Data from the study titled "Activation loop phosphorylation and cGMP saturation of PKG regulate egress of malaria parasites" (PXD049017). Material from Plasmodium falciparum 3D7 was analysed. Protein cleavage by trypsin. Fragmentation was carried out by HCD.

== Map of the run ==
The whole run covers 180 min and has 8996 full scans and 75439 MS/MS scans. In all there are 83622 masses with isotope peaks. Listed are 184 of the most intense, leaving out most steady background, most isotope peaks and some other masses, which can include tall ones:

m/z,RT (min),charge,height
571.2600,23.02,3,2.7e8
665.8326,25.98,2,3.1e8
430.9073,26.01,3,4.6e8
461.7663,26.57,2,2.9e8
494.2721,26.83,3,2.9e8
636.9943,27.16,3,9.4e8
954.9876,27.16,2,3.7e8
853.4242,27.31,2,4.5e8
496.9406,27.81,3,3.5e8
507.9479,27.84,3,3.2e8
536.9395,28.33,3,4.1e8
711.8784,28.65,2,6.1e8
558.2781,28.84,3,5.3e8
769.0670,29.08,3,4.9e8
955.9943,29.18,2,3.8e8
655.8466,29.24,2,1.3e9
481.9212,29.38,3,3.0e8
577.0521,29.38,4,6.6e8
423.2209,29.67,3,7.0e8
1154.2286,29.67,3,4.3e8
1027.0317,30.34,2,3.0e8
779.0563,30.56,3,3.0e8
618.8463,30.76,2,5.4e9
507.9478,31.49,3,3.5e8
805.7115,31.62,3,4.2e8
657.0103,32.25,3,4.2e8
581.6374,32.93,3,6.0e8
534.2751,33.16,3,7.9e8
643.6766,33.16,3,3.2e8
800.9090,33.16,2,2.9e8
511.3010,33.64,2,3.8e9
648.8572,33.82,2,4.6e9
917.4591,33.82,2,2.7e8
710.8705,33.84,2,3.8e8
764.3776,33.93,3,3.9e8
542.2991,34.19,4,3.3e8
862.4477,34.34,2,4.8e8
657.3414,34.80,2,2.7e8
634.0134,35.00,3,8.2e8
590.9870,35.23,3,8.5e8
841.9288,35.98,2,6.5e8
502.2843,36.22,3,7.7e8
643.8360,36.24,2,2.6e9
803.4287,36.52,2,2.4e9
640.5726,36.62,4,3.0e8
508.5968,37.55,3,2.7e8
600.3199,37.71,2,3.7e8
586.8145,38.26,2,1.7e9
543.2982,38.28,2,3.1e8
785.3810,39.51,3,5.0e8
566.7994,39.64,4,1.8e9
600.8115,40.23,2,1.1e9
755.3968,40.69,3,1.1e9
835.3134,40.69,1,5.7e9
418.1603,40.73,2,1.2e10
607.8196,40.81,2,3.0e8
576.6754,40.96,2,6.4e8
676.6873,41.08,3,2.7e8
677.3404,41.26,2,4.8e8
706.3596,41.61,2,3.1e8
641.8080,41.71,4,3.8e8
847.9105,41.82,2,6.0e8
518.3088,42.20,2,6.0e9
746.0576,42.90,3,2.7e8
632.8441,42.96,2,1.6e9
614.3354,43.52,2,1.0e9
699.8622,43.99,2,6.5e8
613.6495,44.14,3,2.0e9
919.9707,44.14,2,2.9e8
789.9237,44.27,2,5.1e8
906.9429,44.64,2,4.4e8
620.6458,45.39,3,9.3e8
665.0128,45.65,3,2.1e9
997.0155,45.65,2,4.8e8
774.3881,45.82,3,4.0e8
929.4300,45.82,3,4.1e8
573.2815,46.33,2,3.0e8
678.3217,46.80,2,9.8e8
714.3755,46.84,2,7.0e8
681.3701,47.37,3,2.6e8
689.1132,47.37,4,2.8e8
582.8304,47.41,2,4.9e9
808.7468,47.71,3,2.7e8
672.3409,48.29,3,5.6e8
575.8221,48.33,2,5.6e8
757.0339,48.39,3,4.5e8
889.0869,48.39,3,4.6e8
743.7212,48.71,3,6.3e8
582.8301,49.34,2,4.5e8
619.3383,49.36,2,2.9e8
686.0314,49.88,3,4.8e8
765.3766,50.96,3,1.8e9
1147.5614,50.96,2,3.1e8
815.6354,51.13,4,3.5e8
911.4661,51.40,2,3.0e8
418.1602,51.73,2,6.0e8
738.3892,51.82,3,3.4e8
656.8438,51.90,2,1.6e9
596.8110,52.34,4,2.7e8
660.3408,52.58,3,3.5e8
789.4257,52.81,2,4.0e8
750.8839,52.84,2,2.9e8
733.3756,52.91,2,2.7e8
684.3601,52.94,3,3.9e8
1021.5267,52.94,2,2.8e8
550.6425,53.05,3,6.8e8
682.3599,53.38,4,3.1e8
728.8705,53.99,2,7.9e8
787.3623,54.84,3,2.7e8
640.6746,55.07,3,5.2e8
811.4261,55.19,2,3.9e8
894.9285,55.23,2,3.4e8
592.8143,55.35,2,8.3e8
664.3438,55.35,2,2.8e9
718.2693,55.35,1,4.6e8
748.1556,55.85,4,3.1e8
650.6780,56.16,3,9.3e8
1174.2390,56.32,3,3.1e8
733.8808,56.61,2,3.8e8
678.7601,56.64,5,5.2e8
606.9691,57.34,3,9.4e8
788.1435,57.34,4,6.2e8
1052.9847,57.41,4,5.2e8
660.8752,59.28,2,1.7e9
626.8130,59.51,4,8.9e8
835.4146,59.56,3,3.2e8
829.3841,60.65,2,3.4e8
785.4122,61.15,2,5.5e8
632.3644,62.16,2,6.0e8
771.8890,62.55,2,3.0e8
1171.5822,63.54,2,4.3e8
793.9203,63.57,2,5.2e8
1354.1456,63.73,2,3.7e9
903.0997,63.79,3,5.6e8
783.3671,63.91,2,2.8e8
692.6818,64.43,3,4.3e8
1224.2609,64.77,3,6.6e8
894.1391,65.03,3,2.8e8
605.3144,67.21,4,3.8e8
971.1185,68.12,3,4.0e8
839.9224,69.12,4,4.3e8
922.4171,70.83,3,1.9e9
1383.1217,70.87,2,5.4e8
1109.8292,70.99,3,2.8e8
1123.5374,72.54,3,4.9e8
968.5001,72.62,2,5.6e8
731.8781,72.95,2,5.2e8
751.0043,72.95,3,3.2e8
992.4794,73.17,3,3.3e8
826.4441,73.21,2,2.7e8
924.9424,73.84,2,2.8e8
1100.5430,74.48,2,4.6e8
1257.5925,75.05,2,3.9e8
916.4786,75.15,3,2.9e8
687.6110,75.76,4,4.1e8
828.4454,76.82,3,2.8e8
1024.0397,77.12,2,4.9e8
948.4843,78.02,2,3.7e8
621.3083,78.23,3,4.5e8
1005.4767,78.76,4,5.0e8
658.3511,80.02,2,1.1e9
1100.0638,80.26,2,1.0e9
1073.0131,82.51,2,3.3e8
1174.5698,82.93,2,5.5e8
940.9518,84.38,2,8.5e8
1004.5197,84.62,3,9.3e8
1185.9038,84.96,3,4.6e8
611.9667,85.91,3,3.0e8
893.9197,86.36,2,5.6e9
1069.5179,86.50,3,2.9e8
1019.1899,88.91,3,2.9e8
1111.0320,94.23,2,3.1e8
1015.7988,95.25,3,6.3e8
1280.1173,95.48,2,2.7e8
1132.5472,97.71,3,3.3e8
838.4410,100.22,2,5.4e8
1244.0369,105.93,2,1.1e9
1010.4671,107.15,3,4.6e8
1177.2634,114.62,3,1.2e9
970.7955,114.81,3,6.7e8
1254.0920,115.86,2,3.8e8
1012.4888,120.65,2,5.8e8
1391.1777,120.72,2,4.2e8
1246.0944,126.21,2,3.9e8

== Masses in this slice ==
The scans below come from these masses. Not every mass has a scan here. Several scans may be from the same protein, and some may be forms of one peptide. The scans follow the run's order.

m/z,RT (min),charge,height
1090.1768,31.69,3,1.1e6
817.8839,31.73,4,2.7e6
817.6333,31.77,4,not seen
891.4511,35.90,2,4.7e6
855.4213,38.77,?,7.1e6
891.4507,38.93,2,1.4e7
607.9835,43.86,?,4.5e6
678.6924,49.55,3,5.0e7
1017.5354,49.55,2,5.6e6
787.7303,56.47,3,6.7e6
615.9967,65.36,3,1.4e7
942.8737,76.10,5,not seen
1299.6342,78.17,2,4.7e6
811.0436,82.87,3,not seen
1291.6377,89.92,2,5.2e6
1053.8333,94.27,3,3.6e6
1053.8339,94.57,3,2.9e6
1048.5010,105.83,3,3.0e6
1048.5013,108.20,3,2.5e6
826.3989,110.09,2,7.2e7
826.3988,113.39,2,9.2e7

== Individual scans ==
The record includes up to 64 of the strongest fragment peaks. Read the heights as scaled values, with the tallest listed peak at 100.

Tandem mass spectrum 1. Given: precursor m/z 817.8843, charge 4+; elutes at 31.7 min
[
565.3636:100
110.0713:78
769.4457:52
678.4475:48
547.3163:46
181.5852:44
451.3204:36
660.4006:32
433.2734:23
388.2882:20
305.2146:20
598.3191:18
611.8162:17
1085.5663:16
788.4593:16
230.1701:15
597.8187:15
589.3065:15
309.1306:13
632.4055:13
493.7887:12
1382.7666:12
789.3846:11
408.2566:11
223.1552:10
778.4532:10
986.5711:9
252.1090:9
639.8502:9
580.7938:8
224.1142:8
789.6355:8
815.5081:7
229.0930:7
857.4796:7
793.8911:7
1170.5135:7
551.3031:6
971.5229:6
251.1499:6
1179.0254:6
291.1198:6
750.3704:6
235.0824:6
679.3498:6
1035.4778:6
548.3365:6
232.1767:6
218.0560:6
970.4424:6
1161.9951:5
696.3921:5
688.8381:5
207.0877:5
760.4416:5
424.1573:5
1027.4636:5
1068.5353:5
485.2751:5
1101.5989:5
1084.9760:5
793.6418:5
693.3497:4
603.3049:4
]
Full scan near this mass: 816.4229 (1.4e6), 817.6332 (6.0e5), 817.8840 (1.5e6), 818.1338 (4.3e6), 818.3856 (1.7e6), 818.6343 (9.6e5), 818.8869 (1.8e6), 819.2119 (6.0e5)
Best candidate: [TMTpro]-QNIQS[Phospho]NNHYNNNNNNN[Deamidated]GNHINK[TMTpro]
Match confidence: 90%
Protein: Uncharacterized protein (PF3D7_1025900, A0A143ZYA5)
Matched peaks: 110.0713 = imm. H | 223.1552 = internal HI-CO | 224.1142 = internal NH-CO | 229.0930 = internal NN | 251.1499 = internal HI | 252.1090 = internal NH | 305.2146 = cleaved tag | 309.1306 = internal GNH | 408.2566 = y4++ | 424.1573 = internal N[Deamidated]GNH | 433.2734 = b1+ | 451.3204 = y1+ | 485.2751 = y6-NH3++ | 493.7887 = y6++ | 547.3163 = b2+ | 548.3365 = y2-NH3+ | 551.3031 = y7++ | 565.3636 = y2+ | 611.8162 = b8-H3PO4++ | 632.4055 = a3+ | 660.4006 = b3+ | 678.4475 = y3+ | 693.3497 = b9-H3PO4++ | 750.3704 = b10-H3PO4++ | 788.4593 = b4+ | 815.5081 = y4+ | 857.4796 = b5-H3PO4+ | 971.5229 = b6-H3PO4+ | 986.5711 = y6+ | 1035.4778 = b15-H3PO4++ | 1085.5663 = b7-H3PO4+ | 1101.5989 = y7+

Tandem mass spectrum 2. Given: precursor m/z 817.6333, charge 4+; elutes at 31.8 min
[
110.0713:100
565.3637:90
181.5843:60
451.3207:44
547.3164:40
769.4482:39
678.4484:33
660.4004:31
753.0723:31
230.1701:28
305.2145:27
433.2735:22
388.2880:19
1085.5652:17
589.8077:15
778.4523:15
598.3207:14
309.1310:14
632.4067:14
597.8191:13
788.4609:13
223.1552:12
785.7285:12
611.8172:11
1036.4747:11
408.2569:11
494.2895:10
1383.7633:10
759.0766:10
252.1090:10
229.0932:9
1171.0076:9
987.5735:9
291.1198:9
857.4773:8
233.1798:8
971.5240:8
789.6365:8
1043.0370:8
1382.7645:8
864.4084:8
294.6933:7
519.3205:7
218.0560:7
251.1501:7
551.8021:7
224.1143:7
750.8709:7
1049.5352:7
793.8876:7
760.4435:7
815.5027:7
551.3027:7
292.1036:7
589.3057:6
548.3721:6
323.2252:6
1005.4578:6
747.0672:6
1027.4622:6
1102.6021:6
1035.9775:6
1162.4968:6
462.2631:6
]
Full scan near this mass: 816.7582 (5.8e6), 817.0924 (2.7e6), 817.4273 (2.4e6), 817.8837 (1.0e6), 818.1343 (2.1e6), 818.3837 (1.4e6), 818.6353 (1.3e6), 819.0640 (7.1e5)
Against scan 1, this peptide measures about 1.00 Da lighter. The peaks in common include scan 1's b2+, b3+, b4+, y1+, y2+, y3+, y4+ and y4++.
Best candidate: [TMTpro]-QNIQS[Phospho]NNHYNNNNNNNGNHINK[TMTpro]
Match confidence: 90%
Protein: Uncharacterized protein (PF3D7_1025900, A0A143ZYA5)
Matched peaks: 110.0713 = imm. H | 223.1552 = internal HI-CO | 224.1143 = internal NH-CO | 229.0932 = internal NN | 251.1501 = internal HI | 252.1090 = internal NH | 305.2145 = cleaved tag | 309.1310 = internal GNH | 408.2569 = y4++ | 433.2735 = b1+ | 451.3207 = y1+ | 519.3205 = a2+ | 547.3164 = b2+ | 565.3637 = y2+ | 611.8172 = b8-H3PO4++ | 632.4067 = a3+ | 660.4004 = b3+ | 678.4484 = y3+ | 788.4609 = b4+ | 815.5027 = y4+ | 857.4773 = b5-H3PO4+ | 864.4084 = b12-H3PO4++ | 971.5240 = b6-H3PO4+ | 1085.5652 = b7-H3PO4+

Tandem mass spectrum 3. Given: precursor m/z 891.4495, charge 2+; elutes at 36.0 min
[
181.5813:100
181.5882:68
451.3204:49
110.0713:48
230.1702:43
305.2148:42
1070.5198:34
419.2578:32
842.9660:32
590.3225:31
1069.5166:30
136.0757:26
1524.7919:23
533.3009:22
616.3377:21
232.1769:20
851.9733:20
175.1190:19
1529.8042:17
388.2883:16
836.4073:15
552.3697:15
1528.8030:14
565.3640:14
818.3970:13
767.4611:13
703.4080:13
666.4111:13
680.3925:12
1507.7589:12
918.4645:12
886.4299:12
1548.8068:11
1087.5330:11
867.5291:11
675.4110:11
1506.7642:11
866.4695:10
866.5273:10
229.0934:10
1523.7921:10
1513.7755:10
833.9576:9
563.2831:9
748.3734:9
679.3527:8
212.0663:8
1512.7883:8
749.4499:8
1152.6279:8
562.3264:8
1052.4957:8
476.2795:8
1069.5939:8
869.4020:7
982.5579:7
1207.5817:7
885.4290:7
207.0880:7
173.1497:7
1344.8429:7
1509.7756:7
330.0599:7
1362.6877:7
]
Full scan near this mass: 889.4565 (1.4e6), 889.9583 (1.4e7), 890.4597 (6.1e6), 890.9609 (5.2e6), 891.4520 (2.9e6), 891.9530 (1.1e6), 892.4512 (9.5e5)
Best candidate: [TMTpro]-NNT[Phospho]SDVTNTK[TMTpro]
Match confidence: 65%
Other candidates: [TMTpro]-NNTS[Phospho]DVTNTK[TMTpro] (30%)
Too few site-determining ions to place the modification firmly.
Protein: Uncharacterized protein (PF3D7_1025900, A0A143ZYA5)
Matched peaks under the best match: 305.2148 = cleaved tag | 419.2578 = b1+ | 451.3204 = y1+ | 533.3009 = b2+ | 552.3697 = y2+ | 616.3377 = b3-H3PO4+ | 666.4111 = y3+ | 749.4499 = y4-H2O+ | 767.4611 = y4+ | 818.3970 = b5-H3PO4+ | 866.5273 = y5+ | 867.5291 = y5+ iso1

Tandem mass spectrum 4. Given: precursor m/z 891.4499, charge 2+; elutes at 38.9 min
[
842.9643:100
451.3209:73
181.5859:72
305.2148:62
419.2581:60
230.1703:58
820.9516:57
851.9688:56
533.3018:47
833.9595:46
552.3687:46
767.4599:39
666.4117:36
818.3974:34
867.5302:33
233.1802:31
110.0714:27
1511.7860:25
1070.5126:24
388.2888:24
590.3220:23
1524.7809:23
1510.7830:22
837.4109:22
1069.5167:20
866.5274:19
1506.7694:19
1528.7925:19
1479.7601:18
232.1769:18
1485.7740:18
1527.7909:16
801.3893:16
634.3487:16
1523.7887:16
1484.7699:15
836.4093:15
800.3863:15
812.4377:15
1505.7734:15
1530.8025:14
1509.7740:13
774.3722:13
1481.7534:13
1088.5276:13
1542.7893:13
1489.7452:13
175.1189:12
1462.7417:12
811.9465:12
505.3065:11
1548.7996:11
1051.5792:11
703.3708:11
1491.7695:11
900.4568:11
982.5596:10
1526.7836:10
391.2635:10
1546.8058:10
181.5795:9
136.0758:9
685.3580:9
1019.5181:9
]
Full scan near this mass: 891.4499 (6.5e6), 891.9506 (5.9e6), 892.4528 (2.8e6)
Best candidate: [TMTpro]-NNTS[Phospho]DVTNTK[TMTpro]
Match confidence: 98%
Protein: Uncharacterized protein (PF3D7_1025900, A0A143ZYA5)
Matched peaks: 305.2148 = cleaved tag | 391.2635 = a1+ | 419.2581 = b1+ | 451.3209 = y1+ | 505.3065 = a2+ | 533.3018 = b2+ | 552.3687 = y2+ | 634.3487 = b3+ | 666.4117 = y3+ | 703.3708 = b4-H3PO4+ | 767.4599 = y4+ | 818.3974 = b5-H3PO4+ | 866.5274 = y5+

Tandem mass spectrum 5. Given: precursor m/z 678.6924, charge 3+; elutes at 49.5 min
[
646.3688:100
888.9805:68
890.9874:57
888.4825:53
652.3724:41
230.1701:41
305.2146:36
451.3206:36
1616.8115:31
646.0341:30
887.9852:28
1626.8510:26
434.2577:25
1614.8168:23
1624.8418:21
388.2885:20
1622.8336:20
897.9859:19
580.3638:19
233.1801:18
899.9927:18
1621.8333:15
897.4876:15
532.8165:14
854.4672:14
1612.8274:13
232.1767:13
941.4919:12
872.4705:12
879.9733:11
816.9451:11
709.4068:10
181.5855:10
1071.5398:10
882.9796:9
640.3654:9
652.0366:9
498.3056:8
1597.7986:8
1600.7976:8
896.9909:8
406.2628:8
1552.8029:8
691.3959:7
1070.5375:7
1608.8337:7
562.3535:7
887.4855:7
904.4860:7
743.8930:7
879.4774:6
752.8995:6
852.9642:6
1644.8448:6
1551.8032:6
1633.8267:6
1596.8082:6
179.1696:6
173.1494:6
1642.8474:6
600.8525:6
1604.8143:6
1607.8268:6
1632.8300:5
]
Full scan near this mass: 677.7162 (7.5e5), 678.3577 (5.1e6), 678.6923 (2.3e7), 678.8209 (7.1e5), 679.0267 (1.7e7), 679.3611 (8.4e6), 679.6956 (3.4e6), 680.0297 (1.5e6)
Best candidate: [TMTpro]-EK[TMTpro]ES[Phospho]YEEK[TMTpro]
Match confidence: 99%
Protein: Uncharacterized protein (PF3D7_1025900, A0A143ZYA5)
Matched peaks: 305.2146 = cleaved tag | 406.2628 = a1+ | 434.2577 = b1+ | 451.3206 = y1+ | 498.3056 = b3++ | 532.8165 = b4-H3PO4++ | 562.3535 = y2-H2O+ | 580.3638 = y2+ | 646.0341 = prec-H3PO4+++ | 691.3959 = y3-H2O+ | 709.4068 = y3+ | 854.4672 = y4-H2O+ | 872.4705 = y4+ | 941.4919 = y5-H3PO4+ | 1070.5375 = y6-H3PO4+

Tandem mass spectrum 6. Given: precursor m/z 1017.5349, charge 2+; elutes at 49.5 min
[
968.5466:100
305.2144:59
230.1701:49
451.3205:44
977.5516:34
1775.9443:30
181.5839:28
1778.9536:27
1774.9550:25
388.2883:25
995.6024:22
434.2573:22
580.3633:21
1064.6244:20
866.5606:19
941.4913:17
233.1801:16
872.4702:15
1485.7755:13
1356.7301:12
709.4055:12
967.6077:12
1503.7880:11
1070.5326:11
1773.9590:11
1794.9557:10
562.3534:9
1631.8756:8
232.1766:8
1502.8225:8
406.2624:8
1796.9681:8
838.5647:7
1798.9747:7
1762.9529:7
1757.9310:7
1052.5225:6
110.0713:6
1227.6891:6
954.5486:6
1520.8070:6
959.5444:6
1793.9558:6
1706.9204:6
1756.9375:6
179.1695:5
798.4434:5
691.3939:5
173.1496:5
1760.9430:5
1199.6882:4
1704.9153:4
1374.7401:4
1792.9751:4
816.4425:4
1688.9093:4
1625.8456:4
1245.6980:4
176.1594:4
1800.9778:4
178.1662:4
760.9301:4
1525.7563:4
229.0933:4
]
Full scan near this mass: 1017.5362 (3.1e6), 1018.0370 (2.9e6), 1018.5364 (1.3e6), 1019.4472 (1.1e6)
Same neutral mass as scan 5, in a different charge state and at about the same time. The peaks in common include scan 5's b1+, y1+, y2+, y3+ and y4+.
Best candidate: [TMTpro]-EK[TMTpro]ES[Phospho]YEEK[TMTpro]
Match confidence: 99%
Protein: Uncharacterized protein (PF3D7_1025900, A0A143ZYA5)
Matched peaks: 305.2144 = cleaved tag | 406.2624 = a1+ | 434.2573 = b1+ | 451.3205 = y1+ | 562.3534 = y2-H2O+ | 580.3633 = y2+ | 691.3939 = y3-H2O+ | 709.4055 = y3+ | 838.5647 = a2+ | 866.5606 = b2+ | 872.4702 = y4+ | 941.4913 = y5-H3PO4+ | 967.6077 = a3+ | 968.5466 = prec-H3PO4++ | 995.6024 = b3+ | 1064.6244 = b4-H3PO4+ | 1070.5326 = y6-H3PO4+ | 1227.6891 = b5-H3PO4+ | 1356.7301 = b6-H3PO4+ | 1485.7755 = b7-H3PO4+

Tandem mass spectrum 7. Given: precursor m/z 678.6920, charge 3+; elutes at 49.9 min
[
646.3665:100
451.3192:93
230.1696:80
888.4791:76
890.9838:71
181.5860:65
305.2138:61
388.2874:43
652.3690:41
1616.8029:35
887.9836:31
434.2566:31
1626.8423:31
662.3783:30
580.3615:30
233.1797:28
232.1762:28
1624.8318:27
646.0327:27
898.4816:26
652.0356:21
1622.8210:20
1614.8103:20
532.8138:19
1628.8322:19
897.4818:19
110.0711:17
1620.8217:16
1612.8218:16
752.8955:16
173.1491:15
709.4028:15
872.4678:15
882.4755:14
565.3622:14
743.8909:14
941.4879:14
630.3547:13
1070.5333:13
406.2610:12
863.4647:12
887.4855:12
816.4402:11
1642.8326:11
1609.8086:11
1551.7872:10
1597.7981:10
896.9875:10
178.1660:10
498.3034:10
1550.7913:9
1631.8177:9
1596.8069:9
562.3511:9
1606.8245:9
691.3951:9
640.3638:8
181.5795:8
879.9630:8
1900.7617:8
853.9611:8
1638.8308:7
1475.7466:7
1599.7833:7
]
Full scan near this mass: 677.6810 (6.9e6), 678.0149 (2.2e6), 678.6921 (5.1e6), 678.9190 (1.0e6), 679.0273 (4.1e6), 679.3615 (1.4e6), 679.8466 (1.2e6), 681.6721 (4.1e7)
Same neutral mass as scan 6, in a different charge state and at about the same time. Recurring here: scan 6's b1+, y1+, y2+, y3+ and y4+.
Best candidate: [TMTpro]-EK[TMTpro]ES[Phospho]YEEK[TMTpro]
Match confidence: 99%
Protein: Uncharacterized protein (PF3D7_1025900, A0A143ZYA5)
Matched peaks: 305.2138 = cleaved tag | 406.2610 = a1+ | 434.2566 = b1+ | 451.3192 = y1+ | 498.3034 = b3++ | 532.8138 = b4-H3PO4++ | 562.3511 = y2-H2O+ | 580.3615 = y2+ | 646.0327 = prec-H3PO4+++ | 691.3951 = y3-H2O+ | 709.4028 = y3+ | 872.4678 = y4+ | 941.4879 = y5-H3PO4+ | 1070.5333 = y6-H3PO4+

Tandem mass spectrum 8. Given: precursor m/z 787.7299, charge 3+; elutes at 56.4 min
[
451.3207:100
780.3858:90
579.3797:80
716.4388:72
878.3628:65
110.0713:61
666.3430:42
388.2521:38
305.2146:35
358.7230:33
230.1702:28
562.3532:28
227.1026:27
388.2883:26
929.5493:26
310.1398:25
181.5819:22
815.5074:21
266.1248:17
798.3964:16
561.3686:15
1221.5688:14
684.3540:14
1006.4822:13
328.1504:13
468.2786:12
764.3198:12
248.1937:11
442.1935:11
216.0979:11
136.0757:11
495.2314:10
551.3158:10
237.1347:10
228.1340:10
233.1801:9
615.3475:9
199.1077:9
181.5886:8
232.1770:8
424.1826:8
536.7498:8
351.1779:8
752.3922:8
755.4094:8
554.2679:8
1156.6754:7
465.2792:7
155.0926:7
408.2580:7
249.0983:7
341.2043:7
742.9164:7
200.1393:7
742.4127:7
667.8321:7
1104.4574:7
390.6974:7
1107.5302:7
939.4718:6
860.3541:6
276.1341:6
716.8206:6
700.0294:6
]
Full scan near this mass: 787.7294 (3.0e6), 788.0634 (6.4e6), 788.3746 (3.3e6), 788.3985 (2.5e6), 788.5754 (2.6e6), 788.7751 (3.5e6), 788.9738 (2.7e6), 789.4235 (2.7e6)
Best candidate: [TMTpro]-T[Phospho]YDNPETNINVHQK[TMTpro]
Match confidence: 99%
Protein: Uncharacterized protein (PF3D7_1025900, A0A143ZYA5)
Matched peaks: 110.0713 = imm. H | 136.0757 = imm. Y | 199.1077 = internal PE-CO | 200.1393 = internal NI-CO | 216.0979 = internal TN | 227.1026 = internal PE | 228.1340 = internal NI | 237.1347 = internal VH | 266.1248 = internal HQ | 305.2146 = cleaved tag | 310.1398 = internal PET-H2O | 328.1504 = internal PET | 351.1779 = internal NVH | 358.7230 = y3++ | 408.2580 = y4++ | 442.1935 = internal NPET | 451.3207 = y1+ | 465.2792 = y5++ | 551.3158 = b2-H3PO4+ | 561.3686 = y2-H2O+ | 562.3532 = y2-NH3+ | 579.3797 = y2+ | 666.3430 = b3-H3PO4+ | 716.4388 = y3+ | 742.4127 = y10++ | 742.9164 = y10++ iso1 | 764.3198 = b3+ | 780.3858 = b4-H3PO4+ | 815.5074 = y4+ | 860.3541 = b4-H2O+ | 878.3628 = b4+ | 929.5493 = y5+ | 1006.4822 = b6-H3PO4+ | 1104.4574 = b6+ | 1107.5302 = b7-H3PO4+ | 1156.6754 = y7+ | 1221.5688 = b8-H3PO4+

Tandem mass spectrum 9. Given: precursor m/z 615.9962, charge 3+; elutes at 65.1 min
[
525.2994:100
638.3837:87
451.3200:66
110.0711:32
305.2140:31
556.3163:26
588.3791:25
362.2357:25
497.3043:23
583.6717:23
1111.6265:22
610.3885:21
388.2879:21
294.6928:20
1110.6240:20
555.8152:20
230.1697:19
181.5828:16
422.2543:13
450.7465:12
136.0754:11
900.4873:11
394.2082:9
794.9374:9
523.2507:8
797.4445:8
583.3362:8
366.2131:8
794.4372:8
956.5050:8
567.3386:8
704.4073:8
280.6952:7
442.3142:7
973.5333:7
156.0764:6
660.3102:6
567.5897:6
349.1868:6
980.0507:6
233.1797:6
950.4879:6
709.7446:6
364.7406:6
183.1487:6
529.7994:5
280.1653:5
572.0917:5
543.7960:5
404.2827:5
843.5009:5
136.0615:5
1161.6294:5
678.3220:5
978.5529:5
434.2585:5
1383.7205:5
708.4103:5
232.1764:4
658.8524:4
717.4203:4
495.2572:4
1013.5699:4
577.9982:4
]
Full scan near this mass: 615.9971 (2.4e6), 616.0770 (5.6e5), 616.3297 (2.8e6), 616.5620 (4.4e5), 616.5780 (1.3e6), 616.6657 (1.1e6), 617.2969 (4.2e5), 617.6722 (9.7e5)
Best candidate: [TMTpro]-GYIPLS[Phospho]NEHK[TMTpro]
Match confidence: 99%
Protein: Uncharacterized protein (PF3D7_1025900, A0A143ZYA5)
Matched peaks: 110.0711 = imm. H | 136.0754 = imm. Y | 294.6928 = y2++ | 305.2140 = cleaved tag | 362.2357 = b1+ | 450.7465 = y5-H3PO4++ | 451.3200 = y1+ | 497.3043 = a2+ | 525.2994 = b2+ | 555.8152 = y7-H3PO4++ | 556.3163 = y7-H3PO4++ iso1 | 583.3362 = prec-H3PO4+++ | 588.3791 = y2+ | 610.3885 = a3+ | 638.3837 = b3+ | 717.4203 = y3+ | 900.4873 = y5-H3PO4+ | 1013.5699 = y6-H3PO4+ | 1110.6240 = y7-H3PO4+ | 1111.6265 = y7-H3PO4+ iso1

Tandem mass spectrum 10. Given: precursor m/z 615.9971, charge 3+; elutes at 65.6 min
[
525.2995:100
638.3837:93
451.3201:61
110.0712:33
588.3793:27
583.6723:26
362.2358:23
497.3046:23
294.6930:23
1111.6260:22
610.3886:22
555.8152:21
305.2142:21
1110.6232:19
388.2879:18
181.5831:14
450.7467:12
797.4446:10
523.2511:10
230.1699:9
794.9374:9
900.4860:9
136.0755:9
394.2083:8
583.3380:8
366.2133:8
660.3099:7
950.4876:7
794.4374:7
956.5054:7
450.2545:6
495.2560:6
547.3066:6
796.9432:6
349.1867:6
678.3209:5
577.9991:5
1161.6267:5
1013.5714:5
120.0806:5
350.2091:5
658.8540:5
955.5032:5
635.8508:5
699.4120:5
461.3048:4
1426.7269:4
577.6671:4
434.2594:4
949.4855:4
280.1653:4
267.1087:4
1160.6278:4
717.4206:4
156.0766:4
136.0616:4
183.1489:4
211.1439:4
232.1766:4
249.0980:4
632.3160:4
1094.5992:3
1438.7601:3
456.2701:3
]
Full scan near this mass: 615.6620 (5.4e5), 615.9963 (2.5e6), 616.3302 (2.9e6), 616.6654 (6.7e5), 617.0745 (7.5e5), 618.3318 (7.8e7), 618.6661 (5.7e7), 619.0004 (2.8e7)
The same precursor as scan 9 and at about the same time. Shared peaks include scan 9's b1+, b2+, b3+, y1+, y2+, y2++ and y3+.
Best candidate: [TMTpro]-GYIPLS[Phospho]NEHK[TMTpro]
Match confidence: 99%
Protein: Uncharacterized protein (PF3D7_1025900, A0A143ZYA5)
Matched peaks: 110.0712 = imm. H | 136.0755 = imm. Y | 183.1489 = internal IP-CO | 211.1439 = internal IP | 249.0980 = internal EH-H2O | 267.1087 = internal EH | 294.6930 = y2++ | 305.2142 = cleaved tag | 350.2091 = y3-H2O++ | 362.2358 = b1+ | 450.7467 = y5-H3PO4++ | 451.3201 = y1+ | 497.3046 = a2+ | 525.2995 = b2+ | 555.8152 = y7-H3PO4++ | 583.3380 = prec-H3PO4+++ | 588.3793 = y2+ | 610.3886 = a3+ | 638.3837 = b3+ | 699.4120 = y3-H2O+ | 717.4206 = y3+ | 900.4860 = y5-H3PO4+ | 1013.5714 = y6-H3PO4+ | 1110.6232 = y7-H3PO4+ | 1111.6260 = y7-H3PO4+ iso1 | 1160.6278 = b8-H3PO4+ | 1161.6267 = b8-H3PO4+ iso1

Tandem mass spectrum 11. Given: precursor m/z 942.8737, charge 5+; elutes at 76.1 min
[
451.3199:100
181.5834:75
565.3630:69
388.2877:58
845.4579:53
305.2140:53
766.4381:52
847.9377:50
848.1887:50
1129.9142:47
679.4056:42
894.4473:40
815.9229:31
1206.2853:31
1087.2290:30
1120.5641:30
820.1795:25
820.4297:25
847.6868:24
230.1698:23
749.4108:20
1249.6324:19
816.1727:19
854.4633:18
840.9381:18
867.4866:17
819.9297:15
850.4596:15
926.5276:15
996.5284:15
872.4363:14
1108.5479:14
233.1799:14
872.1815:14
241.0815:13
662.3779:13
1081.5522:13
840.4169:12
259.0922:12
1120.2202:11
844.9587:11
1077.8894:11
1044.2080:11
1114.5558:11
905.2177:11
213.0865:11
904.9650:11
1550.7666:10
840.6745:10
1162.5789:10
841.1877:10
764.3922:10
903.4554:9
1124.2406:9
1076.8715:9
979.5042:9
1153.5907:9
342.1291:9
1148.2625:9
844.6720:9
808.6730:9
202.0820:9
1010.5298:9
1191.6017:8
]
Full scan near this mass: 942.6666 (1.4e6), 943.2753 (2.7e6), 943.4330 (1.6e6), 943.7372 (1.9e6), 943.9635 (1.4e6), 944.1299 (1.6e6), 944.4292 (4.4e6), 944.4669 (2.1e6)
Best candidate: not identified

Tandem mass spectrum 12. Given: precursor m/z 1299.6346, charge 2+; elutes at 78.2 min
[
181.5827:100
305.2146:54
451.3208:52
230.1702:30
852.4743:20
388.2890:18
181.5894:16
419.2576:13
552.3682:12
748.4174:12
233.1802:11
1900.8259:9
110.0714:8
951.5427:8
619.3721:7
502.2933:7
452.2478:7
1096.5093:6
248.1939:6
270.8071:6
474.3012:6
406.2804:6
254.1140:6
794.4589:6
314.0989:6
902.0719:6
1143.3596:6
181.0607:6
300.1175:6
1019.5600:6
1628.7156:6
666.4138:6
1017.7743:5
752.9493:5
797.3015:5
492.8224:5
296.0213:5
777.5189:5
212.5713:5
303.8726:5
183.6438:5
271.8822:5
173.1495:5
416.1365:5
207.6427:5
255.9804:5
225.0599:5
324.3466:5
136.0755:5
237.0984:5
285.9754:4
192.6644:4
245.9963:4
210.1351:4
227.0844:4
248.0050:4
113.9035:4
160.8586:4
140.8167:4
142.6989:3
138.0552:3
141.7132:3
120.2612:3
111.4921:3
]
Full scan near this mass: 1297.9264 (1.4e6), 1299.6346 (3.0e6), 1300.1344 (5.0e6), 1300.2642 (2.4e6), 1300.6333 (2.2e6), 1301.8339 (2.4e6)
Best candidate: [TMTpro]-M[Oxidation]NTTS[Phospho]EENNILVGENTK[TMTpro]
Match confidence: 45%
Other candidates: [TMTpro]-M[Oxidation]NTT[Phospho]SEENNILVGENTK[TMTpro] (25%); [TMTpro]-M[Oxidation]NT[Phospho]TSEENNILVGENTK[TMTpro] (20%)
Too few site-determining ions to place the modification firmly.
Protein: Uncharacterized protein (PF3D7_1025900, A0A143ZYA5)
Matched peaks under the best match: 305.2146 = cleaved tag | 451.3208 = y1+ | 452.2478 = b1+ | 502.2933 = b2-CH4SO+ | 552.3682 = y2+ | 666.4138 = y3+ | 852.4743 = y5+ | 951.5427 = y6+

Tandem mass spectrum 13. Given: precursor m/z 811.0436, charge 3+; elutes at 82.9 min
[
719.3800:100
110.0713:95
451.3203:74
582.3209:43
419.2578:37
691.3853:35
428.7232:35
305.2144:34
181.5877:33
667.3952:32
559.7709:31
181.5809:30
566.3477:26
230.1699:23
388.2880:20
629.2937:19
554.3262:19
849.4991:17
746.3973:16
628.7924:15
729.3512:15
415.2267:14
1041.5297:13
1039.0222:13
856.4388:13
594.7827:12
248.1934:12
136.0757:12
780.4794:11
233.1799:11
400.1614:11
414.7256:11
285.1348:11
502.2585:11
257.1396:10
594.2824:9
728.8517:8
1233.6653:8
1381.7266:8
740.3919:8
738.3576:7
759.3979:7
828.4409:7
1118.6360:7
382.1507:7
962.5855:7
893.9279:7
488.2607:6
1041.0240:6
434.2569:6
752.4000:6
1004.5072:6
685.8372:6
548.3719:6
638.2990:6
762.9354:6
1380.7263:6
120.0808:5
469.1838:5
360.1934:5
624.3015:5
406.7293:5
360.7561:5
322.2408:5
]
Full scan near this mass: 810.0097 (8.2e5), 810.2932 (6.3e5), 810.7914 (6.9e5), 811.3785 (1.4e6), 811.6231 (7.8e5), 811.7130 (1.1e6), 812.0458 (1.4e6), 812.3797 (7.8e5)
Best candidate: none found

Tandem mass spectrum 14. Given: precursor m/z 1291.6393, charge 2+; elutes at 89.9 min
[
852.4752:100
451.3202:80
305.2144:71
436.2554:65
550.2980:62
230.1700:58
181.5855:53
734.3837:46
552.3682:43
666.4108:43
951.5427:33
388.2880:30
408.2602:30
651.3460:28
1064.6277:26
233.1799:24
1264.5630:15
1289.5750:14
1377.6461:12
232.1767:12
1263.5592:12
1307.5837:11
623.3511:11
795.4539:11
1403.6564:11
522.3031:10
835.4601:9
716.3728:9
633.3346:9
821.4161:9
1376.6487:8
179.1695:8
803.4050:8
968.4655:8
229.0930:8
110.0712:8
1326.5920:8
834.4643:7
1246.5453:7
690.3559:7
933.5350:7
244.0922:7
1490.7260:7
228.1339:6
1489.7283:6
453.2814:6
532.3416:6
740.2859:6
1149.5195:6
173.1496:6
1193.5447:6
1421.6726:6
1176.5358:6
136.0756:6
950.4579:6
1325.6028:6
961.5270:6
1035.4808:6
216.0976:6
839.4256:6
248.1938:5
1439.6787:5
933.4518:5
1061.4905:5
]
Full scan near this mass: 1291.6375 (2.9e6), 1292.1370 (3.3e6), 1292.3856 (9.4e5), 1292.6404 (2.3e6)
Best candidate: [TMTpro]-MNTTS[Phospho]EENNILVGENTK[TMTpro]
Match confidence: 55%
Other candidates: [TMTpro]-MNTT[Phospho]SEENNILVGENTK[TMTpro] (40%)
Too few site-determining ions to place the modification firmly.
Protein: Uncharacterized protein (PF3D7_1025900, A0A143ZYA5)
Matched peaks under the best match: 216.0976 = internal NT | 228.1339 = internal NI | 229.0930 = internal NN | 244.0922 = internal EN | 305.2144 = cleaved tag | 408.2602 = a1+ | 436.2554 = b1+ | 451.3202 = y1+ | 522.3031 = a2+ | 550.2980 = b2+ | 552.3682 = y2+ | 623.3511 = a3+ | 633.3346 = b3-H2O+ | 651.3460 = b3+ | 666.4108 = y3+ | 734.3837 = b4-H2O+ | 795.4539 = y4+ | 821.4161 = b5-H3PO4+ | 834.4643 = y5-H2O+ | 852.4752 = y5+ | 933.5350 = y6-H2O+ | 950.4579 = b6-H3PO4+ | 951.5427 = y6+ | 1064.6277 = y7+ | 1193.5447 = b8-H3PO4+ | 1307.5837 = b9-H3PO4+

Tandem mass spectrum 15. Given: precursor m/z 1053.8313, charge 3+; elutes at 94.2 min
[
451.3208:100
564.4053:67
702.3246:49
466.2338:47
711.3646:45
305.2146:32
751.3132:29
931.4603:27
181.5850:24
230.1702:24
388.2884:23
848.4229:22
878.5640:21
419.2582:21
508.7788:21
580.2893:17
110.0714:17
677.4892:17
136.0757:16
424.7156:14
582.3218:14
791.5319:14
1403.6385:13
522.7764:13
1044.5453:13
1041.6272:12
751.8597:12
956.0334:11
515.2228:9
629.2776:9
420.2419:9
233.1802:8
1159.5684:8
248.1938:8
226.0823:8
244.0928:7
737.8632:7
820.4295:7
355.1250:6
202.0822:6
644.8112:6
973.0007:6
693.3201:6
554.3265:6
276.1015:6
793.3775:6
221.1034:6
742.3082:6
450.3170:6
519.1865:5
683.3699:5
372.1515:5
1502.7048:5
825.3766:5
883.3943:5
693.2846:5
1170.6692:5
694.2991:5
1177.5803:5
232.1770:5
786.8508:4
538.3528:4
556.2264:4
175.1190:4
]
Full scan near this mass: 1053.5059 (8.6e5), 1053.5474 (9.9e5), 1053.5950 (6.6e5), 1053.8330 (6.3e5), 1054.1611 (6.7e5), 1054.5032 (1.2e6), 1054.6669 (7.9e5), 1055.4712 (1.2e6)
Best candidate: [TMTpro]-NYEHT[Phospho]IDEDVM[Oxidation]QNEYSNIIK[TMTpro]
Match confidence: 99%
Protein: Uncharacterized protein (PF3D7_1025900, A0A143ZYA5)
Matched peaks: 110.0714 = imm. H | 136.0757 = imm. Y | 202.0822 = internal SN | 226.0823 = internal NE-H2O | 244.0928 = internal NE | 276.1015 = internal M[Oxidation]Q | 305.2146 = cleaved tag | 372.1515 = internal QNE | 419.2582 = b1+ | 424.7156 = b4++ | 451.3208 = y1+ | 466.2338 = b5-H3PO4++ | 515.2228 = b5++ | 519.1865 = internal M[Oxidation]QNE | 522.7764 = b6-H3PO4++ | 554.3265 = a2+ | 564.4053 = y2+ | 580.2893 = b7-H3PO4++ | 582.3218 = b2+ | 629.2776 = b7++ | 644.8112 = b8-H3PO4++ | 677.4892 = y3+ | 683.3699 = a3+ | 702.3246 = b9-H3PO4++ | 711.3646 = b3+ | 742.3082 = b9-H2O++ | 751.3132 = b9++ | 751.8597 = b10-H3PO4++ | 791.5319 = y4+ | 820.4295 = a4+ | 825.3766 = b11-H3PO4++ | 848.4229 = b4+ | 878.5640 = y5+ | 931.4603 = b5-H3PO4+ | 1041.6272 = y6+ | 1044.5453 = b6-H3PO4+ | 1159.5684 = b7-H3PO4+ | 1170.6692 = y7+ | 1403.6385 = b9-H3PO4+ | 1502.7048 = b10-H3PO4+

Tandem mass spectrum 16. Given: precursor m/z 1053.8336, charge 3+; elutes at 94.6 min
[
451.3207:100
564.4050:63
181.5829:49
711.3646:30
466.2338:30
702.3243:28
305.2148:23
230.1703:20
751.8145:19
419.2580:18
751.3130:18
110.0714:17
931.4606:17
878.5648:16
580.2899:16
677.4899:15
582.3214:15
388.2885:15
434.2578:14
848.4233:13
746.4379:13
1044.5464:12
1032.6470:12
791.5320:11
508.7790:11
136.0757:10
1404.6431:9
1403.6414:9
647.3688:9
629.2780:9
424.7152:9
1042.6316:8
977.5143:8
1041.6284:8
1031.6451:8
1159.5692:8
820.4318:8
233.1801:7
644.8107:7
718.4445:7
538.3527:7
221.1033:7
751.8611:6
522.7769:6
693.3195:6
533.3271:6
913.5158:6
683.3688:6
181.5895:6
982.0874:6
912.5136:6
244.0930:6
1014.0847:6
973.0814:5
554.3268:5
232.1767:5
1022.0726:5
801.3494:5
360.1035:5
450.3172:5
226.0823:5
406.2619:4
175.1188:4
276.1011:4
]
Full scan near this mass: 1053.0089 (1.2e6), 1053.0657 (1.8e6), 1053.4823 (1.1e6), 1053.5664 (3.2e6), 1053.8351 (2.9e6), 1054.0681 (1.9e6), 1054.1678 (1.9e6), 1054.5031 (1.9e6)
The same precursor as scan 15 and at about the same time. The peaks in common include scan 15's b7++, b9++, y1+, y2+, y3+, y4+, y5+ and y6+.
Best candidate: [TMTpro]-NYEHT[Phospho]IDEDVM[Oxidation]QNEYSNIIK[TMTpro]
Match confidence: 99%
Protein: Uncharacterized protein (PF3D7_1025900, A0A143ZYA5)
Matched peaks: 110.0714 = imm. H | 136.0757 = imm. Y | 226.0823 = internal NE-H2O | 244.0930 = internal NE | 276.1011 = internal M[Oxidation]Q | 305.2148 = cleaved tag | 360.1035 = internal DED | 419.2580 = b1+ | 424.7152 = b4++ | 451.3207 = y1+ | 466.2338 = b5-H3PO4++ | 522.7769 = b6-H3PO4++ | 554.3268 = a2+ | 564.4050 = y2+ | 580.2899 = b7-H3PO4++ | 582.3214 = b2+ | 629.2780 = b7++ | 644.8107 = b8-H3PO4++ | 677.4899 = y3+ | 683.3688 = a3+ | 702.3243 = b9-H3PO4++ | 711.3646 = b3+ | 751.3130 = b9++ | 751.8145 = b9++ iso1 | 751.8611 = b10-H3PO4++ | 791.5320 = y4+ | 820.4318 = a4+ | 848.4233 = b4+ | 878.5648 = y5+ | 931.4606 = b5-H3PO4+ | 1041.6284 = y6+ | 1042.6316 = y6+ iso1 | 1044.5464 = b6-H3PO4+ | 1159.5692 = b7-H3PO4+ | 1403.6414 = b9-H3PO4+ | 1404.6431 = b9-H3PO4+ iso1

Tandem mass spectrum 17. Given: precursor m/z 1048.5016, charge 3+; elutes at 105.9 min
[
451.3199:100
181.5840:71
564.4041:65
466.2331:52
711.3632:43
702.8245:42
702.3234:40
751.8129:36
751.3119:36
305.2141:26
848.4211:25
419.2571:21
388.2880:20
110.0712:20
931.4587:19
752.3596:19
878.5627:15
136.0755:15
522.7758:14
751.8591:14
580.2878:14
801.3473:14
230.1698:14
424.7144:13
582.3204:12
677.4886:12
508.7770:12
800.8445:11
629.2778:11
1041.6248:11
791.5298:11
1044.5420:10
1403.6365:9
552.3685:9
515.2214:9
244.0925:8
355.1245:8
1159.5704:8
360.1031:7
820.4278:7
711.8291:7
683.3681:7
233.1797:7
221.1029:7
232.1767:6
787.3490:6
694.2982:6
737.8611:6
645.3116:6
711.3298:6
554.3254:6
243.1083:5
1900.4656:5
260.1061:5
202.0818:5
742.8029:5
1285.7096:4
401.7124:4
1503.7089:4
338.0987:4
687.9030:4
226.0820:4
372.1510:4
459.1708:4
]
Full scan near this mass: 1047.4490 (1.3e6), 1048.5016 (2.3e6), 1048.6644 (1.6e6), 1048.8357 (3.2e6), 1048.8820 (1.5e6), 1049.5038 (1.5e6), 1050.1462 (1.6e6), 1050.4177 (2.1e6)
Relative to scan 15, this peptide measures about 15.99 Da lighter. Shared peaks include that scan's b7++, b9++, y1+, y2+, y3+, y4+, y5+ and y6+.
Best candidate: [TMTpro]-NYEHT[Phospho]IDEDVMQNEYSNIIK[TMTpro]
Match confidence: 99%
Protein: Uncharacterized protein (PF3D7_1025900, A0A143ZYA5)
Matched peaks: 110.0712 = imm. H | 136.0755 = imm. Y | 202.0818 = internal SN | 226.0820 = internal NE-H2O | 243.1083 = internal QN | 244.0925 = internal NE | 260.1061 = internal MQ | 305.2141 = cleaved tag | 360.1031 = internal DED | 372.1510 = internal QNE | 419.2571 = b1+ | 424.7144 = b4++ | 451.3199 = y1+ | 459.1708 = internal DEDV | 466.2331 = b5-H3PO4++ | 515.2214 = b5++ | 522.7758 = b6-H3PO4++ | 554.3254 = a2+ | 564.4041 = y2+ | 580.2878 = b7-H3PO4++ | 582.3204 = b2+ | 629.2778 = b7++ | 677.4886 = y3+ | 683.3681 = a3+ | 702.3234 = b9-H3PO4++ | 702.8245 = b9-H3PO4++ iso1 | 711.3632 = b3+ | 742.8029 = b9-NH3++ | 751.3119 = b9++ | 751.8129 = b9++ iso1 | 751.8591 = b10-H3PO4++ | 752.3596 = b10-H3PO4++ iso1 | 791.5298 = y4+ | 800.8445 = b10++ | 801.3473 = b10++ iso1 | 820.4278 = a4+ | 848.4211 = b4+ | 878.5627 = y5+ | 931.4587 = b5-H3PO4+ | 1041.6248 = y6+ | 1044.5420 = b6-H3PO4+ | 1159.5704 = b7-H3PO4+ | 1403.6365 = b9-H3PO4+

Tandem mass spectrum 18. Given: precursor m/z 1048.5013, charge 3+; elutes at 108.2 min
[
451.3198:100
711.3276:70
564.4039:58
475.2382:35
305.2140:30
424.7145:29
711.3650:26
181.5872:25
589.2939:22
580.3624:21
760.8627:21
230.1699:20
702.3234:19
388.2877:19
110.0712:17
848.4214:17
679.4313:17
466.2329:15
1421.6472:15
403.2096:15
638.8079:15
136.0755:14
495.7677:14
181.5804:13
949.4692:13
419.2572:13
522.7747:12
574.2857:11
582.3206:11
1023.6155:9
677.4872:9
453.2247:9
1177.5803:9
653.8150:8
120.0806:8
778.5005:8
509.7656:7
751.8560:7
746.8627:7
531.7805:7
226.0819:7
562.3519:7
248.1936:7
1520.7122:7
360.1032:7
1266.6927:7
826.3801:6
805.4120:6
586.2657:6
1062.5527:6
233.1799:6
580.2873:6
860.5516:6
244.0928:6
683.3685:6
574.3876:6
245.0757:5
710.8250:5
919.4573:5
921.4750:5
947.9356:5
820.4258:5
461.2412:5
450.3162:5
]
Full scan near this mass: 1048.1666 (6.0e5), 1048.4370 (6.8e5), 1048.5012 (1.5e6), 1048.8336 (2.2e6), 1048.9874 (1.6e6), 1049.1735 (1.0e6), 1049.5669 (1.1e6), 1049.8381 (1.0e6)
Same precursor as scan 17, but 2 min later. A modification may sit on another residue here, which would move the fragments between the two sites. Shared peaks include scan 17's b1+, b2+, b3+, b4+, b4++, y1+, y2+ and y3+.
Best candidate: [TMTpro]-NYEHTIDEDVMQNEYS[Phospho]NIIK[TMTpro]
Match confidence: 99%
Protein: Uncharacterized protein (PF3D7_1025900, A0A143ZYA5)
Matched peaks: 110.0712 = imm. H | 136.0755 = imm. Y | 226.0819 = internal NE-H2O | 244.0928 = internal NE | 245.0757 = internal DE | 305.2140 = cleaved tag | 360.1032 = internal DED | 419.2572 = b1+ | 424.7145 = b4++ | 451.3198 = y1+ | 466.2329 = b5-H2O++ | 475.2382 = b5++ | 522.7747 = b6-H2O++ | 531.7805 = b6++ | 564.4039 = y2+ | 580.2873 = b7-H2O++ | 582.3206 = b2+ | 589.2939 = b7++ | 653.8150 = b8++ | 677.4872 = y3+ | 683.3685 = a3+ | 702.3234 = b9-H2O++ | 711.3276 = b9++ | 711.3650 = b3+ | 751.8560 = b10-H2O++ | 760.8627 = b10++ | 820.4258 = a4+ | 826.3801 = b11++ | 848.4214 = b4+ | 860.5516 = y5-H3PO4+ | 921.4750 = a5+ | 949.4692 = b5+ | 1023.6155 = y6-H3PO4+ | 1062.5527 = b6+ | 1177.5803 = b7+ | 1266.6927 = y8-H3PO4+ | 1421.6472 = b9+ | 1520.7122 = b10+

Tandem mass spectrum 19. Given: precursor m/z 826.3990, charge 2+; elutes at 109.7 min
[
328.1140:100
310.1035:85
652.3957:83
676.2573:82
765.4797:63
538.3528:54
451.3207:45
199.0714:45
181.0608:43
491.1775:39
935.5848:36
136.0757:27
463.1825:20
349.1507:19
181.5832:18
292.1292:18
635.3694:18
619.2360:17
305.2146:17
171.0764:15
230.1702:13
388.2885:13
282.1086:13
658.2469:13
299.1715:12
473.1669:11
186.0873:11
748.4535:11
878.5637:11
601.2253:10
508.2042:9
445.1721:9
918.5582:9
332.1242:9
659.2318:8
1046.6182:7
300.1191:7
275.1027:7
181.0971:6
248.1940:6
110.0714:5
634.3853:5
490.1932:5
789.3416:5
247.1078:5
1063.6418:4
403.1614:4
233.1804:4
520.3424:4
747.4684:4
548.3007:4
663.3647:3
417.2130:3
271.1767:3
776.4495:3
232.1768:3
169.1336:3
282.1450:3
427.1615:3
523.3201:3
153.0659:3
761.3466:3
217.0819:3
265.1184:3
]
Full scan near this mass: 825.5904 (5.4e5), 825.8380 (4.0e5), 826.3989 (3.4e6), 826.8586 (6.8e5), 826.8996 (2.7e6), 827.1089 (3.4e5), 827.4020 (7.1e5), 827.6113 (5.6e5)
Best candidate: [Acetyl]-SS[Phospho]EYQGLLNSK[TMTpro]
Match confidence: 60%
Other candidates: [Acetyl]-S[Phospho]SEYQGLLNSK[TMTpro] (35%)
Too few site-determining ions to place the modification firmly.
Protein: COPI associated protein (PF3D7_1409400, Q8IM01)
Matched peaks under the best match: 136.0757 = imm. Y | 186.0873 = internal QG | 199.0714 = b2-H3PO4+ | 292.1292 = internal YQ | 299.1715 = internal QGL | 305.2146 = cleaved tag | 328.1140 = b3-H3PO4+ | 349.1507 = internal YQG | 451.3207 = y1+ | 491.1775 = b4-H3PO4+ | 520.3424 = y2-H2O+ | 523.3201 = y7-H2O++ | 538.3528 = y2+ | 619.2360 = b5-H3PO4+ | 634.3853 = y3-H2O+ | 635.3694 = y3-NH3+ | 652.3957 = y3+ | 676.2573 = b6-H3PO4+ | 747.4684 = y4-H2O+ | 748.4535 = y4-NH3+ | 765.4797 = y4+ | 789.3416 = b7-H3PO4+ | 878.5637 = y5+ | 918.5582 = y6-NH3+ | 935.5848 = y6+ | 1046.6182 = y7-NH3+ | 1063.6418 = y7+

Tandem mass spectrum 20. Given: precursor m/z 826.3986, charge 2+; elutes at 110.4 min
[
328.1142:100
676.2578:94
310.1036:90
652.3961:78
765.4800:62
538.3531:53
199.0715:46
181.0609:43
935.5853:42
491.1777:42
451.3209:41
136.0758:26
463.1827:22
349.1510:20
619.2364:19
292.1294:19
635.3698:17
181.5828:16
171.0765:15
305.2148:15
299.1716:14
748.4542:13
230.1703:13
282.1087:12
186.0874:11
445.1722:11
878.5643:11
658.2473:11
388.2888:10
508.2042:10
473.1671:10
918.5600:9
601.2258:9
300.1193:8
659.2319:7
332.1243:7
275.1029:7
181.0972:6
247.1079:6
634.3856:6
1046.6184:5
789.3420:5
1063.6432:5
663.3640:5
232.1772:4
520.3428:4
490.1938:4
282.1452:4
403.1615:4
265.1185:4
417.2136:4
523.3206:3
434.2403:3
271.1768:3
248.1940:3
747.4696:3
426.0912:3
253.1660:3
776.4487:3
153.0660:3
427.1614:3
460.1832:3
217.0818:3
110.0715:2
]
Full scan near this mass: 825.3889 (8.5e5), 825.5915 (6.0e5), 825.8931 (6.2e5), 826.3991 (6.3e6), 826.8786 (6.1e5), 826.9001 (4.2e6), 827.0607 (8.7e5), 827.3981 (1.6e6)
Best candidate: [Acetyl]-SS[Phospho]EYQGLLNSK[TMTpro]
Match confidence: 60%
Other candidates: [Acetyl]-S[Phospho]SEYQGLLNSK[TMTpro] (35%)
Too few site-determining ions to place the modification firmly.
Protein: COPI associated protein (PF3D7_1409400, Q8IM01)
Matched peaks under the best match: 136.0758 = imm. Y | 186.0874 = internal QG | 199.0715 = b2-H3PO4+ | 292.1294 = internal YQ | 299.1716 = internal QGL | 305.2148 = cleaved tag | 328.1142 = b3-H3PO4+ | 349.1510 = internal YQG | 426.0912 = b3+ | 451.3209 = y1+ | 491.1777 = b4-H3PO4+ | 520.3428 = y2-H2O+ | 523.3206 = y7-H2O++ | 538.3531 = y2+ | 619.2364 = b5-H3PO4+ | 634.3856 = y3-H2O+ | 635.3698 = y3-NH3+ | 652.3961 = y3+ | 676.2578 = b6-H3PO4+ | 747.4696 = y4-H2O+ | 748.4542 = y4-NH3+ | 765.4800 = y4+ | 789.3420 = b7-H3PO4+ | 878.5643 = y5+ | 918.5600 = y6-NH3+ | 935.5853 = y6+ | 1046.6184 = y7-NH3+ | 1063.6432 = y7+

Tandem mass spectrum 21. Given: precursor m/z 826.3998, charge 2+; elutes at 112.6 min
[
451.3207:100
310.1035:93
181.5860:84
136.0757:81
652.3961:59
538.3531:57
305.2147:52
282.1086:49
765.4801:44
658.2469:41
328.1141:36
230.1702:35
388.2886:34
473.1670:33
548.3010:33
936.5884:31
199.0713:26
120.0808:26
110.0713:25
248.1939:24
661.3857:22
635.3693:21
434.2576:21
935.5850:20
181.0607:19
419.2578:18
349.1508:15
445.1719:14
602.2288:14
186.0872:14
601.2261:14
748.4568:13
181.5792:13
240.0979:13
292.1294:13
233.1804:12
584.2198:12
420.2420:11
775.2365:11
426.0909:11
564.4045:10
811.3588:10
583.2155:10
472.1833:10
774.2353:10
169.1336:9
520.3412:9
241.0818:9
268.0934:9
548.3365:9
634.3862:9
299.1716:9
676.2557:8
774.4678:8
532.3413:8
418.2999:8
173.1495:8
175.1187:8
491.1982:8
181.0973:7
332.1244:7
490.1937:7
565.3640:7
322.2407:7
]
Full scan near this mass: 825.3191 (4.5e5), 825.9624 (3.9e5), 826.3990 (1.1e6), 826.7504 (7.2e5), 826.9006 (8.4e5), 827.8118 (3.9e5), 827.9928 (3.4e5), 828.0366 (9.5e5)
Best candidate: [Acetyl]-SS[Phospho]EYQGLLNSK[TMTpro]
Match confidence: 55%
Other candidates: [Acetyl]-S[Phospho]SEYQGLLNSK[TMTpro] (45%)
Too few site-determining ions to place the modification firmly.
Protein: COPI associated protein (PF3D7_1409400, Q8IM01)
Matched peaks under the best match: 136.0757 = imm. Y | 199.0713 = b2-H3PO4+ | 299.1716 = internal QGL | 305.2147 = cleaved tag | 328.1141 = b3-H3PO4+ | 349.1508 = internal YQG | 426.0909 = b3+ | 451.3207 = y1+ | 520.3412 = y2-H2O+ | 538.3531 = y2+ | 634.3862 = y3-H2O+ | 635.3693 = y3-NH3+ | 652.3961 = y3+ | 676.2557 = b6-H3PO4+ | 748.4568 = y4-NH3+ | 765.4801 = y4+ | 774.2353 = b6+ | 935.5850 = y6+

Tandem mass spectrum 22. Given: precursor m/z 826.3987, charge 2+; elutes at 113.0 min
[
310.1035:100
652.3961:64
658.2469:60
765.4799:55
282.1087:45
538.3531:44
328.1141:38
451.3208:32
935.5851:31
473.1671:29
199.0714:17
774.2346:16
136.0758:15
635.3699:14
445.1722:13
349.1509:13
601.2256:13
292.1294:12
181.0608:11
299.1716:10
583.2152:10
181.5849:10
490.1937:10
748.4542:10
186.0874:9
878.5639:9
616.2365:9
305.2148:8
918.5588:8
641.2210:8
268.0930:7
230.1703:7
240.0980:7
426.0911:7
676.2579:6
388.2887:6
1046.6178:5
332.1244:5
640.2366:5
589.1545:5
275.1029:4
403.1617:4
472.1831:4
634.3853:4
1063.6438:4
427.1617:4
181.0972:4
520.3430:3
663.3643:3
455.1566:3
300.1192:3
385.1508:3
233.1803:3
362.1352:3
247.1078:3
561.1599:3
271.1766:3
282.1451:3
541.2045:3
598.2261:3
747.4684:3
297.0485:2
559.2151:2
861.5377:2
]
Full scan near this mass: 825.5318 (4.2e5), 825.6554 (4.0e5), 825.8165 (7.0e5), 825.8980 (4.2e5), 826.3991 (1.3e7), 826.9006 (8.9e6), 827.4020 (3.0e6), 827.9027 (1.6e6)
Best candidate: [Acetyl]-SS[Phospho]EYQGLLNSK[TMTpro]
Match confidence: 70%
Other candidates: [Acetyl]-S[Phospho]SEYQGLLNSK[TMTpro] (25%)
Too few site-determining ions to place the modification firmly.
Protein: COPI associated protein (PF3D7_1409400, Q8IM01)
Matched peaks under the best match: 136.0758 = imm. Y | 186.0874 = internal QG | 199.0714 = b2-H3PO4+ | 292.1294 = internal YQ | 297.0485 = b2+ | 299.1716 = internal QGL | 305.2148 = cleaved tag | 328.1141 = b3-H3PO4+ | 349.1509 = internal YQG | 426.0911 = b3+ | 451.3208 = y1+ | 520.3430 = y2-H2O+ | 538.3531 = y2+ | 561.1599 = a4+ | 589.1545 = b4+ | 634.3853 = y3-H2O+ | 635.3699 = y3-NH3+ | 652.3961 = y3+ | 676.2579 = b6-H3PO4+ | 747.4684 = y4-H2O+ | 748.4542 = y4-NH3+ | 765.4799 = y4+ | 774.2346 = b6+ | 861.5377 = y5-NH3+ | 878.5639 = y5+ | 918.5588 = y6-NH3+ | 935.5851 = y6+ | 1046.6178 = y7-NH3+ | 1063.6438 = y7+

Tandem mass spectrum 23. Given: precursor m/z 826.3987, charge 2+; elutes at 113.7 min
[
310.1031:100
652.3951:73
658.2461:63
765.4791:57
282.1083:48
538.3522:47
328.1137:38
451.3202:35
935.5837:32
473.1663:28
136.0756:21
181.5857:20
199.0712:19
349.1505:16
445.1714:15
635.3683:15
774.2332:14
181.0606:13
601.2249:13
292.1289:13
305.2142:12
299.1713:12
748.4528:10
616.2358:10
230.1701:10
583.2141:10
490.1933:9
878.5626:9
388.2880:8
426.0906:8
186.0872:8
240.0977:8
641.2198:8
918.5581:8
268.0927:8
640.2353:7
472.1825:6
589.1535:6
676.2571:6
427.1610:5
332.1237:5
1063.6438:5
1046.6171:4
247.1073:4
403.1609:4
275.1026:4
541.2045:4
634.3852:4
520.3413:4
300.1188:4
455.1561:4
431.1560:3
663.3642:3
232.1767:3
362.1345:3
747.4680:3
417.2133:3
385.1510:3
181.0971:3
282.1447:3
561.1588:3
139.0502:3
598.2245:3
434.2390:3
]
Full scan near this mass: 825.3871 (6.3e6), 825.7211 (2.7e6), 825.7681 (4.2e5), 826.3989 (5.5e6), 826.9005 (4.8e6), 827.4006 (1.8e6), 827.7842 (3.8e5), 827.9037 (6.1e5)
Best candidate: [Acetyl]-SS[Phospho]EYQGLLNSK[TMTpro]
Match confidence: 75%
Other candidates: [Acetyl]-S[Phospho]SEYQGLLNSK[TMTpro] (25%)
Too few site-determining ions to place the modification firmly.
Protein: COPI associated protein (PF3D7_1409400, Q8IM01)
Matched peaks under the best match: 136.0756 = imm. Y | 186.0872 = internal QG | 199.0712 = b2-H3PO4+ | 292.1289 = internal YQ | 299.1713 = internal QGL | 305.2142 = cleaved tag | 328.1137 = b3-H3PO4+ | 349.1505 = internal YQG | 426.0906 = b3+ | 451.3202 = y1+ | 520.3413 = y2-H2O+ | 538.3522 = y2+ | 561.1588 = a4+ | 589.1535 = b4+ | 634.3852 = y3-H2O+ | 635.3683 = y3-NH3+ | 652.3951 = y3+ | 676.2571 = b6-H3PO4+ | 747.4680 = y4-H2O+ | 748.4528 = y4-NH3+ | 765.4791 = y4+ | 774.2332 = b6+ | 878.5626 = y5+ | 918.5581 = y6-NH3+ | 935.5837 = y6+ | 1046.6171 = y7-NH3+ | 1063.6438 = y7+

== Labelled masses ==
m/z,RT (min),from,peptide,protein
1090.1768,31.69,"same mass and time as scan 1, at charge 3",[TMTpro]-QNIQS[Phospho]NNHYNNNNNNN[Deamidated]GNHINK[TMTpro],Uncharacterized protein (A0A143ZYA5)
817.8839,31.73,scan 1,[TMTpro]-QNIQS[Phospho]NNHYNNNNNNN[Deamidated]GNHINK[TMTpro],Uncharacterized protein (A0A143ZYA5)
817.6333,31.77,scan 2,[TMTpro]-QNIQS[Phospho]NNHYNNNNNNNGNHINK[TMTpro],Uncharacterized protein (A0A143ZYA5)
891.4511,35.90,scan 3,[TMTpro]-NNT[Phospho]SDVTNTK[TMTpro] (site uncertain),Uncharacterized protein (A0A143ZYA5)
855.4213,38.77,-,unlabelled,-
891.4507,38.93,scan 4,[TMTpro]-NNTS[Phospho]DVTNTK[TMTpro],Uncharacterized protein (A0A143ZYA5)
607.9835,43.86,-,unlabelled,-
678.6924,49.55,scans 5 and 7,[TMTpro]-EK[TMTpro]ES[Phospho]YEEK[TMTpro],Uncharacterized protein (A0A143ZYA5)
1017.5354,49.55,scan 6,[TMTpro]-EK[TMTpro]ES[Phospho]YEEK[TMTpro],Uncharacterized protein (A0A143ZYA5)
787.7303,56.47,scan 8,[TMTpro]-T[Phospho]YDNPETNINVHQK[TMTpro],Uncharacterized protein (A0A143ZYA5)
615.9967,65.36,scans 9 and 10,[TMTpro]-GYIPLS[Phospho]NEHK[TMTpro],Uncharacterized protein (A0A143ZYA5)
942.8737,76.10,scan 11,unlabelled,-
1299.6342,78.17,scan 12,[TMTpro]-M[Oxidation]NTTS[Phospho]EENNILVGENTK[TMTpro] (site uncertain),Uncharacterized protein (A0A143ZYA5)
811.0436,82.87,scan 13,unlabelled,-
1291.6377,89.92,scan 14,[TMTpro]-MNTTS[Phospho]EENNILVGENTK[TMTpro] (site uncertain),Uncharacterized protein (A0A143ZYA5)
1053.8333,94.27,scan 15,[TMTpro]-NYEHT[Phospho]IDEDVM[Oxidation]QNEYSNIIK[TMTpro],Uncharacterized protein (A0A143ZYA5)
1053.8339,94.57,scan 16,[TMTpro]-NYEHT[Phospho]IDEDVM[Oxidation]QNEYSNIIK[TMTpro],Uncharacterized protein (A0A143ZYA5)
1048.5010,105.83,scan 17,[TMTpro]-NYEHT[Phospho]IDEDVMQNEYSNIIK[TMTpro],Uncharacterized protein (A0A143ZYA5)
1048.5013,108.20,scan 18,[TMTpro]-NYEHTIDEDVMQNEYS[Phospho]NIIK[TMTpro],Uncharacterized protein (A0A143ZYA5)
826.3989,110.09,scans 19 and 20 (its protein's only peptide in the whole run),[Acetyl]-SS[Phospho]EYQGLLNSK[TMTpro] (site uncertain),COPI associated protein (Q8IM01) (rests on one peptide)
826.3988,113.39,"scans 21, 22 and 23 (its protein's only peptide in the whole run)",[Acetyl]-SS[Phospho]EYQGLLNSK[TMTpro] (site uncertain),COPI associated protein (Q8IM01) (rests on one peptide)

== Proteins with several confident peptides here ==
- Scans 1, 2, 3, 4, 5, 6, 7, 8, 9, 10, 12, 14, 15, 16, 17 and 18: 7 peptides of Uncharacterized protein (PF3D7_1025900, A0A143ZYA5). These scans cover residues 119-138, 304-313, 538-559, 1029-1042, 1057-1066, 1076-1083 and 1087-1103 of its 1331 residues.